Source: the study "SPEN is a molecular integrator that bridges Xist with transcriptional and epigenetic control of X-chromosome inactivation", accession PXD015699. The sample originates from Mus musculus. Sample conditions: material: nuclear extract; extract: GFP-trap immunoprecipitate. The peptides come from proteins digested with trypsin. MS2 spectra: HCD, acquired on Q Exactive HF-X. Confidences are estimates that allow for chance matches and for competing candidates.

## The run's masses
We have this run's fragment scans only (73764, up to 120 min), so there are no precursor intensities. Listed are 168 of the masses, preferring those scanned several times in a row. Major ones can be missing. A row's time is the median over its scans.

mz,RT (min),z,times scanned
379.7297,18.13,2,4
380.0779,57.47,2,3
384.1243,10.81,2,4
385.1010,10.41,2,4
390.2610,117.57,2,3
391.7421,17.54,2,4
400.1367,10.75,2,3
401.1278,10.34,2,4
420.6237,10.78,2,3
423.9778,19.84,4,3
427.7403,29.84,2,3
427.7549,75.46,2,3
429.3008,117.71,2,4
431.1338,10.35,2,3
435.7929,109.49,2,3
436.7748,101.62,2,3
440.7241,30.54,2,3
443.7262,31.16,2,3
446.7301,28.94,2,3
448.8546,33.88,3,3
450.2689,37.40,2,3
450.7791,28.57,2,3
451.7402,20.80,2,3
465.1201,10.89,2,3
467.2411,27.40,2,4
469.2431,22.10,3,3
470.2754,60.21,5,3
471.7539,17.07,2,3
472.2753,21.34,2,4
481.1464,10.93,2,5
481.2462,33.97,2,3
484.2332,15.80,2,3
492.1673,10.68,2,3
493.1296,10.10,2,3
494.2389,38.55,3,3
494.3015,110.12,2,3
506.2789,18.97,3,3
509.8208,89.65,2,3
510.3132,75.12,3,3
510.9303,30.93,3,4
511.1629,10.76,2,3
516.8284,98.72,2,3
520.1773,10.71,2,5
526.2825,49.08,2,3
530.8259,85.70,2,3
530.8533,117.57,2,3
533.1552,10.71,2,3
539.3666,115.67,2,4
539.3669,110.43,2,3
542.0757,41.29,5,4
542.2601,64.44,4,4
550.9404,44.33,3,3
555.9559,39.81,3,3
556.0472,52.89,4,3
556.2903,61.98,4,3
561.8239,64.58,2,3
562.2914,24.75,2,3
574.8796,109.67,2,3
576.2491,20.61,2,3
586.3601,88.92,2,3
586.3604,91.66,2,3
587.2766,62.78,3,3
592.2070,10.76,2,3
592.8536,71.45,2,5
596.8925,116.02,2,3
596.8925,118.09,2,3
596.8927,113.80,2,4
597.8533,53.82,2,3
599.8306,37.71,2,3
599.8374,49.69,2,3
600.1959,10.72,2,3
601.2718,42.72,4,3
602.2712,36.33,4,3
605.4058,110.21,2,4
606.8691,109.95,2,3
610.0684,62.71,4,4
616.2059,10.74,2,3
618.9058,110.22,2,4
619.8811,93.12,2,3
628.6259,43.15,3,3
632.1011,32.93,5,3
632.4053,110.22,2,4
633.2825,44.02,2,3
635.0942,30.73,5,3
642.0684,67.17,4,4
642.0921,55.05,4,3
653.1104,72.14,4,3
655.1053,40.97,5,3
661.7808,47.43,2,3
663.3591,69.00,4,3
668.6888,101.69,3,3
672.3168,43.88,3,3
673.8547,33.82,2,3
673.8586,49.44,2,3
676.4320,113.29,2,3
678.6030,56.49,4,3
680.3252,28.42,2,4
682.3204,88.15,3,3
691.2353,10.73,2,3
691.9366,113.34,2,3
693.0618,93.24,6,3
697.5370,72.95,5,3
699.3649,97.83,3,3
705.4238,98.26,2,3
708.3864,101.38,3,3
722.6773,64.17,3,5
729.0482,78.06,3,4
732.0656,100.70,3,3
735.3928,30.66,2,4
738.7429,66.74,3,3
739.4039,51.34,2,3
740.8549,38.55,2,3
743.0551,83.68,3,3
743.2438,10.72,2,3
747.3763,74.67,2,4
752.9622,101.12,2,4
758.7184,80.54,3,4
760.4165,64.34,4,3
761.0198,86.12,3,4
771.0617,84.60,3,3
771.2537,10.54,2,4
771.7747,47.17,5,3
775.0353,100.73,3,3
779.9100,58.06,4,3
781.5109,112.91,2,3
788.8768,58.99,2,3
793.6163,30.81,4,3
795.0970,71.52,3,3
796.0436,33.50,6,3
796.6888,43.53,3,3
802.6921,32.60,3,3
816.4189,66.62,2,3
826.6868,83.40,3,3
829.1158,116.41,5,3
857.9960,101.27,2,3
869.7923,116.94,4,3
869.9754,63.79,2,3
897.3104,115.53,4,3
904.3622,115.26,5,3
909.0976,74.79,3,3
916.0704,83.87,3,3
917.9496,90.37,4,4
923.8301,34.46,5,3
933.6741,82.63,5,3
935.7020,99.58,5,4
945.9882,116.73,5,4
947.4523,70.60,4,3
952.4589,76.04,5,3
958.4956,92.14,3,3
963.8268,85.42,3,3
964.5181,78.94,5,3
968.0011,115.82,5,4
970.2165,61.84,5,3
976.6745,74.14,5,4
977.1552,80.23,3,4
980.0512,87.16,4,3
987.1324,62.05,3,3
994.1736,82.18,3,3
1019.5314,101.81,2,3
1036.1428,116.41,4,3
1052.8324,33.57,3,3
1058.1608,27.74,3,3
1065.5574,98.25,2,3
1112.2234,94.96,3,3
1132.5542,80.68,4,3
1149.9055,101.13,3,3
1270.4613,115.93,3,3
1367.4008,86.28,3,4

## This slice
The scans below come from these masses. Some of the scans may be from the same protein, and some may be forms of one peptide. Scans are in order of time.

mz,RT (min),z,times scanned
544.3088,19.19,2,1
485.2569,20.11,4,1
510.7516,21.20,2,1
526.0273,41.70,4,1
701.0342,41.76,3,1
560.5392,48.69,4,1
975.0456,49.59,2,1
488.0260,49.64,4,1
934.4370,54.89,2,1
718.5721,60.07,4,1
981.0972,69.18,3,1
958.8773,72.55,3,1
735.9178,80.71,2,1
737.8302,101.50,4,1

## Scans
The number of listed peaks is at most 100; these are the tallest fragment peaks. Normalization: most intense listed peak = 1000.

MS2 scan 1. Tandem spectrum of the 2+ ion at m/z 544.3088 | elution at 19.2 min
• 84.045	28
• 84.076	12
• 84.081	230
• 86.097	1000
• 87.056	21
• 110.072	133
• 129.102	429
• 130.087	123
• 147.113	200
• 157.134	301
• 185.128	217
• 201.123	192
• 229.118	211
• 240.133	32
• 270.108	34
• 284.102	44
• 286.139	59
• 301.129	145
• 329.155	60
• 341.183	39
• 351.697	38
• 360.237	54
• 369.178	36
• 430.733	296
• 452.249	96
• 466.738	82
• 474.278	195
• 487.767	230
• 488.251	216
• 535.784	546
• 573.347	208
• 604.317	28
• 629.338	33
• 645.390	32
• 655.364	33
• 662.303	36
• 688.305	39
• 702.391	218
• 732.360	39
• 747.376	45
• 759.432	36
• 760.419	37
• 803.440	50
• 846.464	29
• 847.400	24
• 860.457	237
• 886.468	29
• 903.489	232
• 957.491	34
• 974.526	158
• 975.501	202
Sequences that fit:
1. IAGSNLQKEK 99%
From: Breast cancer type 1 susceptibility protein homolog (Brca1, P48754)
Peak identities: 84.045 (immonium E-H2O); 84.081 (immonium K-NH3); 86.097 (immonium L/I); 87.056 (immonium N); 129.102 (y(1)-H2O); 130.087 (y(1)-NH3); 147.113 (y(1)); 157.134 (a(2)); 185.128 (b(2)); 452.249 (y(8)^2); 487.767 (y(9)^2); 645.390 (y(5)); 759.432 (y(6)); 846.464 (y(7)); 886.468 (y(8)-NH3); 903.489 (y(8)); 957.491 (y(9)-NH3); 974.526 (y(9))
Probable second peptide in the scan: LDGTEVNGRK (2+), giving 229.118 (b(2)); 286.139 (b(3)); 360.237 (y(3)); 474.278 (y(4)); 573.347 (y(5)); 702.391 (y(6)); 803.440 (y(7)); 860.457 (y(8))

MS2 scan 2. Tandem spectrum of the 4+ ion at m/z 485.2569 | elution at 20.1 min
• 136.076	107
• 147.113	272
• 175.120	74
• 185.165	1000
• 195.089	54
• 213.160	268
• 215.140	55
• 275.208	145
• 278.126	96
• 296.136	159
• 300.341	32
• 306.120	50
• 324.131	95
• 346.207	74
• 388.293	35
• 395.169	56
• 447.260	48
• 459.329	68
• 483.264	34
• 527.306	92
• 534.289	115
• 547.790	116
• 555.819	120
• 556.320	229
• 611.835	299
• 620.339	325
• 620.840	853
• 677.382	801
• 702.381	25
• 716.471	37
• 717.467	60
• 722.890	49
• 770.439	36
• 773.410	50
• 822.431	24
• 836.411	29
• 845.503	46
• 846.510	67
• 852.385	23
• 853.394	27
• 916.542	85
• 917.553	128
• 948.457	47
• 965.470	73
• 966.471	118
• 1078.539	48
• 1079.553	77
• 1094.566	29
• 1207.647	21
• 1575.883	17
Sequences that fit:
1. SAHPTESLRKEPASTAGAK 90%
From: Breast cancer type 1 susceptibility protein homolog (Brca1, P48754)
Peak identities: 147.113 (y(1)); 278.126 (b(3)-H2O); 296.136 (b(3)); 346.207 (y(4)); 447.260 (y(5)); 534.289 (y(6)); 702.381 (y(8)); 722.890 (y(14)^2); 773.410 (y(15)^2)
Probable second peptide in the scan: VLEGHAEKEALKK (3+), giving 213.160 (b(2)); 275.208 (y(2)); 388.293 (y(3)); 459.329 (y(4)); 716.471 (y(6)); 916.542 (y(8))

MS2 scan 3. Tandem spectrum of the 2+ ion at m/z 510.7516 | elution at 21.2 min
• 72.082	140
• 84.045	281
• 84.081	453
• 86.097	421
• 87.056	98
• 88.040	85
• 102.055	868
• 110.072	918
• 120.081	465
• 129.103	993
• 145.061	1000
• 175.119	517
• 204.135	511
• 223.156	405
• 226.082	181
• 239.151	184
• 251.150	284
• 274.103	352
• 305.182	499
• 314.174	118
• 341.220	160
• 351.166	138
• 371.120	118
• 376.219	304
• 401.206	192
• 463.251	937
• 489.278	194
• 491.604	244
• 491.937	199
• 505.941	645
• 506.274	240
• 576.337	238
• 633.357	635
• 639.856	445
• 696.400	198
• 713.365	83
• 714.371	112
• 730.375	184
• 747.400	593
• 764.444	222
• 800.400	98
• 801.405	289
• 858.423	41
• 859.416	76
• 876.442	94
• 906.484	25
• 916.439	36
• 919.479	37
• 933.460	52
Sequences that fit:
1. SGENGLSATGK 99%
From: Breast cancer type 1 susceptibility protein homolog (Brca1, P48754)
Peak identities: 84.045 (immonium E-H2O); 84.081 (immonium K-NH3); 86.097 (immonium L/I); 87.056 (immonium N); 102.055 (immonium E); 129.103 (y(1)-H2O); 145.061 (b(2)); 204.135 (y(2)); 274.103 (b(3)); 305.182 (y(3)); 371.120 (b(4)-NH3); 376.219 (y(4)); 463.251 (y(5)); 576.337 (y(6)); 633.357 (y(7)); 730.375 (y(8)-NH3); 747.400 (y(8)); 859.416 (y(9)-NH3); 876.442 (y(9)); 916.439 (y(10)-NH3); 933.460 (y(10))

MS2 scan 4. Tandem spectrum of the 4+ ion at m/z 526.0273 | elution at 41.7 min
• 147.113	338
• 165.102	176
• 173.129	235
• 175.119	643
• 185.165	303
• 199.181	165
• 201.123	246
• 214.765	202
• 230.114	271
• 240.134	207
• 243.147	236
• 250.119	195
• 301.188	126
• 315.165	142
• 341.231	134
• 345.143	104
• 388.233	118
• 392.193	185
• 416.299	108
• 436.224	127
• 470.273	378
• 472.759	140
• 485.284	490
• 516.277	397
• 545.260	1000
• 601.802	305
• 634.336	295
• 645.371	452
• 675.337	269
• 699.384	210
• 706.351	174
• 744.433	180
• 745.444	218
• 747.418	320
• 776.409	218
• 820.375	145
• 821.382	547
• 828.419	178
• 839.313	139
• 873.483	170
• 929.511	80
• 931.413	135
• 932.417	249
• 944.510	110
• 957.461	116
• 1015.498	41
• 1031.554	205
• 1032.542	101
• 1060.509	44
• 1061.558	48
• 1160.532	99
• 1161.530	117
Sequences that fit:
1. RLAETQEEISAEVAAKAER 99%
From: Putative RNA-binding protein Luc7-like 2 (Luc7l2, Q7TNC4)
Peak identities: 175.119 (y(1)); 243.147 (y(4)-H2O^2); 341.231 (b(3)); 470.273 (b(4)); 472.759 (y(9)^2); 485.284 (y(4)-H2O); 516.277 (y(10)^2); 645.371 (y(6)); 699.384 (b(6)); 744.433 (y(7)); 828.419 (b(7)); 873.483 (y(8)); 944.510 (y(9)); 957.461 (b(8)); 1031.554 (y(10))

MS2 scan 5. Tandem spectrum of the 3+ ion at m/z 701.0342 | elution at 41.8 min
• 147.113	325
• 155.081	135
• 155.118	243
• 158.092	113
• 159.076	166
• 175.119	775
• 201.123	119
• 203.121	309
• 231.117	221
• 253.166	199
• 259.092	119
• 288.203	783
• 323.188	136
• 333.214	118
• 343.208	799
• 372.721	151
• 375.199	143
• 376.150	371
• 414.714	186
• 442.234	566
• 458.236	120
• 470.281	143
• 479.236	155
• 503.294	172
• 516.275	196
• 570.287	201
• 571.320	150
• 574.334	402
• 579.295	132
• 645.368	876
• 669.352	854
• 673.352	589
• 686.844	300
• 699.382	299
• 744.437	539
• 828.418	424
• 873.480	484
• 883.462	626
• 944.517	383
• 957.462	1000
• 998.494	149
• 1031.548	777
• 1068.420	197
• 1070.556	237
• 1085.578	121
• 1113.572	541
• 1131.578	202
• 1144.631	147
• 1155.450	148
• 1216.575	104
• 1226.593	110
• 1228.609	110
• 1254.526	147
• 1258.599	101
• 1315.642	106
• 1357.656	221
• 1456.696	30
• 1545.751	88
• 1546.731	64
Same neutral mass as scan 4, in a different charge state and at about the same time. Recurring here: that scan's b(8), y(1), y(6), y(7), y(8), y(9), y(10) and y(10)^2.
Sequences that fit:
1. RLAETQEEISAEVAAKAER 99%
From: Putative RNA-binding protein Luc7-like 2 (Luc7l2, Q7TNC4)
Peak identities: 158.092 (y(1)-NH3); 159.076 (internal SA); 175.119 (y(1)); 201.123 (internal IS); 253.166 (b(2)-NH3); 259.092 (internal EE); 323.188 (y(6)^2); 372.721 (y(7)^2); 375.199 (y(3)); 414.714 (b(7)^2); 479.236 (b(8)^2); 503.294 (y(4)); 516.275 (y(10)^2); 570.287 (b(10)-H2O^2); 571.320 (b(5)); 574.334 (y(5)); 579.295 (b(10)^2); 645.368 (y(6)); 699.382 (b(6)); 744.437 (y(7)); 828.418 (b(7)); 873.480 (y(8)); 944.517 (y(9)); 957.462 (b(8)); 1031.548 (y(10)); 1070.556 (b(9)); 1144.631 (y(11)); 1228.609 (b(11)); 1357.656 (b(12))

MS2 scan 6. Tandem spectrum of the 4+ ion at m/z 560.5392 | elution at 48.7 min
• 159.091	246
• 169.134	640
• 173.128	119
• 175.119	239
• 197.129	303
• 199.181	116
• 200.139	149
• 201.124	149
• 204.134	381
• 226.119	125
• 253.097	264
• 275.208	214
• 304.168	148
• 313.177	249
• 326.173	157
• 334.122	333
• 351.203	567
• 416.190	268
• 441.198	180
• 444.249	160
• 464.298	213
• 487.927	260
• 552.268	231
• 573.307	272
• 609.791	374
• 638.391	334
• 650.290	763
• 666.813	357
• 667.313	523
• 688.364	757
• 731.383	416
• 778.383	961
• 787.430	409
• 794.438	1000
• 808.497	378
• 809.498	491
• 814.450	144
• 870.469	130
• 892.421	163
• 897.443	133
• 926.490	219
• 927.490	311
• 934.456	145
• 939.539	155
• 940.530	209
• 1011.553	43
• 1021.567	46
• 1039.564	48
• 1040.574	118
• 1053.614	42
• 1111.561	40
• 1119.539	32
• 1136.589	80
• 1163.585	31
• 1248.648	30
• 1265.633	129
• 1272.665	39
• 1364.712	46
Sequences that fit:
1. SGRDFSKPVEDNISDKIFGK 99%
From: Breast cancer type 1 susceptibility protein homolog (Brca1, P48754)
Peak identities: 204.134 (y(2)); 326.173 (internal PVE); 351.203 (y(3)); 416.190 (b(4)); 441.198 (internal PVED); 487.927 (y(13)^3); 609.791 (b(11)^2); 650.290 (b(6)); 666.813 (b(12)^2); 667.313 (b(12)^2 M+1); 731.383 (y(13)^2); 778.383 (b(7)); 794.438 (y(7)); 1021.567 (y(9)); 1136.589 (y(10)); 1265.633 (y(11)); 1364.712 (y(12))

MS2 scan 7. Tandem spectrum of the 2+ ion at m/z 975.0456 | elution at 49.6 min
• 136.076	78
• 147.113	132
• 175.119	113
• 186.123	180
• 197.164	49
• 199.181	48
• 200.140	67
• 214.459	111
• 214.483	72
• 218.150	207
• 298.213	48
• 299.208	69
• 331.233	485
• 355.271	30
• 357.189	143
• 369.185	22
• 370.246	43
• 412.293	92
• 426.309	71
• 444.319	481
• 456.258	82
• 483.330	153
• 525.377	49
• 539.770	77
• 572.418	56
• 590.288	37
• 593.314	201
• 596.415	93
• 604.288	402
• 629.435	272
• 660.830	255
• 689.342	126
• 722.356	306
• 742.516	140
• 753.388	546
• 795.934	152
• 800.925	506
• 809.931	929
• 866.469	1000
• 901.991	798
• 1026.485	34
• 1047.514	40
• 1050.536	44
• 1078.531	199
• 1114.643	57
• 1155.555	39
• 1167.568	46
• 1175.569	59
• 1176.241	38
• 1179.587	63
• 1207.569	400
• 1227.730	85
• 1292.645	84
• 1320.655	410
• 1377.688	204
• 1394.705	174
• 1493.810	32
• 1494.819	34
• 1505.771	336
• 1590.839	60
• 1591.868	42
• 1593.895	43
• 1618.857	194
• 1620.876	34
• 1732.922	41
Sequences that fit:
1. AERVHELNEEIGKLLAK 99%
From: Putative RNA-binding protein Luc7-like 2 (Luc7l2, Q7TNC4)
Peak identities: 147.113 (y(1)); 186.123 (internal GK); 200.140 (y(2)-H2O); 218.150 (y(2)); 298.213 (internal LLA); 299.208 (internal IGK); 331.233 (y(3)); 355.271 (internal KLL); 357.189 (b(3)); 412.293 (internal IGKL); 426.309 (y(4)-H2O); 444.319 (y(4)); 456.258 (b(4)); 539.770 (b(9)^2); 572.418 (y(5)); 593.314 (b(5)); 604.288 (b(10)^2); 629.435 (y(6)); 660.830 (b(11)^2); 689.342 (b(12)^2); 722.356 (b(6)); 742.516 (y(7)); 753.388 (b(13)^2); 800.925 (b(14)-H2O^2); 809.931 (b(14)^2); 866.469 (b(15)^2); 901.991 (b(16)^2); 1050.536 (a(9)); 1078.531 (b(9)); 1114.643 (y(10)); 1207.569 (b(10)); 1227.730 (y(11)); 1320.655 (b(11)); 1505.771 (b(13)); 1618.857 (b(14))

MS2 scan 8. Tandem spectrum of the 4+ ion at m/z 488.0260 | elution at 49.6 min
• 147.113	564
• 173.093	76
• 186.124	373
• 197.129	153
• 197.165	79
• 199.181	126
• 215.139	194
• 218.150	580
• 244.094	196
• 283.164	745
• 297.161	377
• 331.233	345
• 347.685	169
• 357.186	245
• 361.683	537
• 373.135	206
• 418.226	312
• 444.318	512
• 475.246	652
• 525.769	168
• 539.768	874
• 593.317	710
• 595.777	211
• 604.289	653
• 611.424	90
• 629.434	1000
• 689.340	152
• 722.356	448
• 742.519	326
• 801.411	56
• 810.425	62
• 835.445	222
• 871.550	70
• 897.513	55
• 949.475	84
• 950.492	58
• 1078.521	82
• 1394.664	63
Same neutral mass as scan 7, at another charge and at about the same time. Shared peaks include scan 7's b(10)^2, b(12)^2, y(1), y(2), y(3), y(4), y(6) and y(7).
Sequences that fit:
1. AERVHELNEEIGKLLAK 99%
From: Putative RNA-binding protein Luc7-like 2 (Luc7l2, Q7TNC4)
Peak identities: 147.113 (y(1)); 173.093 (a(2)); 186.124 (internal GK); 218.150 (y(2)); 244.094 (internal NE); 297.161 (b(5)^2); 331.233 (y(3)); 357.186 (b(3)); 361.683 (b(6)^2); 373.135 (internal NEE); 418.226 (b(7)^2); 444.318 (y(4)); 475.246 (b(8)^2); 539.768 (b(9)^2); 593.317 (b(5)); 595.777 (b(10)-NH3^2); 604.289 (b(10)^2); 629.434 (y(6)); 689.340 (b(12)^2); 722.356 (b(6)); 742.519 (y(7)); 801.411 (b(14)-NH3^2); 835.445 (b(7)); 1078.521 (b(9))

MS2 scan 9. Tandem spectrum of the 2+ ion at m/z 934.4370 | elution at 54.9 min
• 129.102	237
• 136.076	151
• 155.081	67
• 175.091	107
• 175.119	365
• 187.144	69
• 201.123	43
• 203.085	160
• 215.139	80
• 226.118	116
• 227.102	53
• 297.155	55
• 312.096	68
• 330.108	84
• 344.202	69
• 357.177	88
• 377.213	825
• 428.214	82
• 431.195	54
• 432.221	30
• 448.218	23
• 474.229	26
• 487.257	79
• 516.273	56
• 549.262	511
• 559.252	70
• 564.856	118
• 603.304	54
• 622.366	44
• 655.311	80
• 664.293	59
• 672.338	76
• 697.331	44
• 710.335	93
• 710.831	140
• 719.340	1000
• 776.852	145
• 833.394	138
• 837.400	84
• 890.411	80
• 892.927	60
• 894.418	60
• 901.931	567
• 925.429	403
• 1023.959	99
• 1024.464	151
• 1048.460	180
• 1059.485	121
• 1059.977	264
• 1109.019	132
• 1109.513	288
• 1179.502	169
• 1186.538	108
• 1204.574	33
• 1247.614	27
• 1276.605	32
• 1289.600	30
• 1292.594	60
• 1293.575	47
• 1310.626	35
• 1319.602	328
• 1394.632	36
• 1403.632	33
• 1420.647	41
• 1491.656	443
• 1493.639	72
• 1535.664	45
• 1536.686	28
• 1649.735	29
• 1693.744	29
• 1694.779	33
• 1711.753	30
Sequences that fit:
1. AMLDQLMGTSRDGDTTR 98%
From: Putative RNA-binding protein Luc7-like 2 (Luc7l2, Q7TNC4)
Peak identities: 175.091 (a(2)); 175.119 (y(1)); 203.085 (b(2)); 357.177 (internal LDQ); 377.213 (y(3)); 431.195 (b(4)); 474.229 (y(4)-H2O); 549.262 (y(5)); 559.252 (b(5)); 655.311 (y(12)^2); 664.293 (y(6)); 672.338 (b(6)); 710.335 (y(13)-H2O^2); 710.831 (y(13)-NH3^2); 719.340 (y(13)^2); 776.852 (y(14)^2); 833.394 (y(15)^2); 925.429 (prec-H2O^2); 1179.502 (y(11)-NH3); 1204.574 (b(11)); 1292.594 (y(12)-NH3); 1319.602 (b(12)); 1420.647 (y(13)-NH3); 1491.656 (b(14)); 1535.664 (y(14)-NH3); 1693.744 (b(16))

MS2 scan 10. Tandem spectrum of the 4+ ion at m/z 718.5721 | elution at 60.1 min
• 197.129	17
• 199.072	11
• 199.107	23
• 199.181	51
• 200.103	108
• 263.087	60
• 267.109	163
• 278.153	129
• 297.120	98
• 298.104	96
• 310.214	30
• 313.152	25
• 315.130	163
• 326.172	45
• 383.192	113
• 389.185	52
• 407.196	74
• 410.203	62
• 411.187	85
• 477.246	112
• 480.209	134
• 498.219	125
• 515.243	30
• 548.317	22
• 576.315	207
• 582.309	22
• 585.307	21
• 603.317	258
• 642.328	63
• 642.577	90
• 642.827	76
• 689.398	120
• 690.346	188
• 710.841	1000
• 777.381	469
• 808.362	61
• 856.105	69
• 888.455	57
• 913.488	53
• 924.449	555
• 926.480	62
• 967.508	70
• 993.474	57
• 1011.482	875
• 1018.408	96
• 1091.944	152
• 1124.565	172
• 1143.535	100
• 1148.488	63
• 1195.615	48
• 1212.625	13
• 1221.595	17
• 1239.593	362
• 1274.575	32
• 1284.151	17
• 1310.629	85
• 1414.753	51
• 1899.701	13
Sequences that fit: none found

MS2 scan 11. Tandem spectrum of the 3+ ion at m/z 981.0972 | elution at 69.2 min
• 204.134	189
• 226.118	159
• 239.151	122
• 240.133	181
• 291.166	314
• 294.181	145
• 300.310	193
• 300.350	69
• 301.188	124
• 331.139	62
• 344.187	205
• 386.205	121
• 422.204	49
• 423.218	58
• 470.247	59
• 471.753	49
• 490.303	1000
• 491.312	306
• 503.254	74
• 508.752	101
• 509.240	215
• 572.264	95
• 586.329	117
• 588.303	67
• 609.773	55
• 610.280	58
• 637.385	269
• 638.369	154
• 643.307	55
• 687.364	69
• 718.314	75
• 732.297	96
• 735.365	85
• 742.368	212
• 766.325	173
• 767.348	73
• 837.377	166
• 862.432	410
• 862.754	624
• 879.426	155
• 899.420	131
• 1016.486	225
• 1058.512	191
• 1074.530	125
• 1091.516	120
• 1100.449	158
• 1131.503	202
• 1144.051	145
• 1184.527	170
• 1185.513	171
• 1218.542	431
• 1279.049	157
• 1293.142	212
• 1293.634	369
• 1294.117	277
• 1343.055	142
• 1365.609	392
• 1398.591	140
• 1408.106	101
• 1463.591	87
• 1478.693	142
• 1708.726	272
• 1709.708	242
Sequences that fit:
1. KQEGEAVCAD[-18.0106]FSP[+15.9949]CLFSDHLEQSMSGK 40%
From: Breast cancer type 1 susceptibility protein homolog (Brca1, P48754), if the peptide is right
Peak identities: 204.134 (y(2)); 239.151 (b(2)-H2O); 240.133 (b(2)-NH3); 291.166 (y(3)); 386.205 (b(3)); 422.204 (y(4)); 508.752 (y(9)^2); 509.240 (y(5)); 572.264 (b(5)); 609.773 (y(11)^2); 610.280 (y(11)^2 M+1); 643.307 (b(6)); 732.297 (b(14)^2); 742.368 (b(7)); 766.325 (y(7)); 879.426 (y(8)); 1016.486 (y(9)); 1100.449 (y(20)^2); 1131.503 (y(10)); 1185.513 (y(22)^2); 1218.542 (y(11)); 1343.055 (y(25)^2); 1365.609 (y(12)); 1398.591 (y(26)-NH3^2); 1463.591 (b(14)); 1478.693 (y(13))

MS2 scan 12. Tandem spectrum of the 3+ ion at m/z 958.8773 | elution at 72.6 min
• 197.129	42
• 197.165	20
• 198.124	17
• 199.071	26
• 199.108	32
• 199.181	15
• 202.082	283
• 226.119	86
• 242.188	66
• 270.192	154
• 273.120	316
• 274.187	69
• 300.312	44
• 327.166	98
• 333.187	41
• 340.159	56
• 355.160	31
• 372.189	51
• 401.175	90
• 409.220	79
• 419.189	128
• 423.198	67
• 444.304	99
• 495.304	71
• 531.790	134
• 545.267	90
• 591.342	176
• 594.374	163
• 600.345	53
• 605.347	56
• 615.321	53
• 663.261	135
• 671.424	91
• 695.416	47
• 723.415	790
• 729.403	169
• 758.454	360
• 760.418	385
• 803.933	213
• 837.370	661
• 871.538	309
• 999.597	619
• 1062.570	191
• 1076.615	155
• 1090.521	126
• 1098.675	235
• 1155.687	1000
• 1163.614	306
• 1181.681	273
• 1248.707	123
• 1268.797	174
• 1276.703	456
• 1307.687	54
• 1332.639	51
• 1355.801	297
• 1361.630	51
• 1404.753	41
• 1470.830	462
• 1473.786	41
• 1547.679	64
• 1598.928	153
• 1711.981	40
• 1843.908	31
Sequences that fit:
1. RLPQVEPGNATLKDSLGVQLSNLGIVR 99%
From: Breast cancer type 1 susceptibility protein homolog (Brca1, P48754)
Peak identities: 198.124 (internal PQ-CO); 202.082 (internal SN); 226.119 (internal PQ); 242.188 (internal LK); 270.192 (b(2)); 274.187 (y(2)); 372.189 (internal SNLG); 495.304 (b(4)); 531.790 (b(10)^2); 594.374 (b(5)); 671.424 (y(6)); 723.415 (b(6)); 758.454 (y(7)); 760.418 (b(14)^2); 803.933 (b(15)^2); 871.538 (y(8)); 999.597 (y(9)); 1062.570 (b(10)); 1076.615 (y(21)^2); 1098.675 (y(10)); 1155.687 (y(11)); 1163.614 (b(11)); 1248.707 (a(12)); 1276.703 (b(12)); 1355.801 (y(13)); 1470.830 (y(14)); 1598.928 (y(15))

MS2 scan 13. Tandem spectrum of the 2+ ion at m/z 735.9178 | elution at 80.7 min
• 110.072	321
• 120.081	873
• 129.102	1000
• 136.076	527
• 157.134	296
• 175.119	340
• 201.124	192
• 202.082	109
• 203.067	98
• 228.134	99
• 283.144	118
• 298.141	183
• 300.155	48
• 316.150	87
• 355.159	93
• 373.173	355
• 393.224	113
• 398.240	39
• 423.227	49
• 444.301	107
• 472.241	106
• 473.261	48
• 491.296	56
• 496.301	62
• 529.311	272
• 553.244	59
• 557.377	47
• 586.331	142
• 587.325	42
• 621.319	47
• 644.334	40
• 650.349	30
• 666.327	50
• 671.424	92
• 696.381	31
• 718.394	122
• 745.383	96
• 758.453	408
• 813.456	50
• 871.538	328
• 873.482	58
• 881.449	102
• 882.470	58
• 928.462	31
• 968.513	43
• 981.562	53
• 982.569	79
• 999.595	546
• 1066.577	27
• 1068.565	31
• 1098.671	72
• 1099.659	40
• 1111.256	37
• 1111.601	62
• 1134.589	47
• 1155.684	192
Relative to scan 12, the neutral mass is about 1403.79 Da lighter. Shared peaks include scan 12's y(6), y(7), y(8), y(9), y(10) and y(11).
Sequences that fit:
1. DSLGVQLSNLGIVR 99%
From: Breast cancer type 1 susceptibility protein homolog (Brca1, P48754)
Peak identities: 175.119 (y(1)); 203.067 (b(2)); 298.141 (b(3)-H2O); 316.150 (b(3)); 355.159 (b(4)-H2O); 373.173 (b(4)); 398.240 (internal LGVQ); 472.241 (b(5)); 491.296 (y(9)-H2O^2); 557.377 (y(5)); 671.424 (y(6)); 758.453 (y(7)); 871.538 (y(8)); 982.569 (y(9)-NH3); 999.595 (y(9)); 1098.671 (y(10)); 1155.684 (y(11))

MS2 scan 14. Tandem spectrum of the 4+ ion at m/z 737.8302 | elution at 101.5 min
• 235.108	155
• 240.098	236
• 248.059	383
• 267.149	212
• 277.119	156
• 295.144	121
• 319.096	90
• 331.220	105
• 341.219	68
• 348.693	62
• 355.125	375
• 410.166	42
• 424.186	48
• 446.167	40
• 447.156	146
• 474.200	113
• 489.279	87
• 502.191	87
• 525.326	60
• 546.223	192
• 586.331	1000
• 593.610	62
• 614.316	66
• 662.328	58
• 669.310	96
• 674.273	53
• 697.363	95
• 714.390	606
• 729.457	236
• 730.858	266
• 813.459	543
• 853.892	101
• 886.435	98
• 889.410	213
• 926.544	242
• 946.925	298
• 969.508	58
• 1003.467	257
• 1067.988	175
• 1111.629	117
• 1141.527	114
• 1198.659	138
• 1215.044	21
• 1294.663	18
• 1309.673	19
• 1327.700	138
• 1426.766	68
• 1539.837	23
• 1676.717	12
Sequences that fit:
1. EQDFFFELDAMDHLQSFIADCDRR 90%
From: Putative RNA-binding protein Luc7-like 2 (Luc7l2, Q7TNC4)
Peak identities: 240.098 (b(2)-H2O); 331.220 (y(2)); 355.125 (b(3)-H2O); 424.186 (internal FFE); 502.191 (b(4)-H2O); 662.328 (y(11)^2); 669.310 (y(17)^3); 730.858 (y(12)^2); 853.892 (y(14)^2); 889.410 (y(15)^2); 946.925 (y(16)^2); 1003.467 (y(17)^2); 1067.988 (y(18)^2); 1141.527 (y(19)^2)

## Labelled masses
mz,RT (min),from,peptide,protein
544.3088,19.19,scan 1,IAGSNLQKEK,Brca1
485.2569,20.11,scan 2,SAHPTESLRKEPASTAGAK,Brca1
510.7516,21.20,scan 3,SGENGLSATGK,Brca1
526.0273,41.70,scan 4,RLAETQEEISAEVAAKAER,Luc7l2
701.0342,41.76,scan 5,RLAETQEEISAEVAAKAER,Luc7l2
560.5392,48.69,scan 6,SGRDFSKPVEDNISDKIFGK,Brca1
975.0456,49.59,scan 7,AERVHELNEEIGKLLAK,Luc7l2
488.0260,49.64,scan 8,AERVHELNEEIGKLLAK,Luc7l2
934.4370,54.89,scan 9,AMLDQLMGTSRDGDTTR,Luc7l2
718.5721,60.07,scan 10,no label,-
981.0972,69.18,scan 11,KQEGEAVCAD[-18.0106]FSP[+15.9949]CLFSDHLEQSMSGK (only a guess),"Brca1, if the peptide is right"
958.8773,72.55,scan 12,RLPQVEPGNATLKDSLGVQLSNLGIVR,Brca1
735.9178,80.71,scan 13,DSLGVQLSNLGIVR,Brca1
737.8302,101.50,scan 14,EQDFFFELDAMDHLQSFIADCDRR,Luc7l2

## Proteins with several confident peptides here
- Scans 1, 2, 3, 6, 12 and 13: 6 peptides of Breast cancer type 1 susceptibility protein homolog (Brca1, P48754). These scans cover residues 136-162, 441-460, 551-579 and 943-953 of its 1812 residues. Scan 11 may belong here too.
- Scans 4, 5, 7, 8, 9 and 14: 4 peptides of Putative RNA-binding protein Luc7-like 2 (Luc7l2, Q7TNC4). These scans cover residues 9-25, 77-100 and 107-139 of its 392 residues.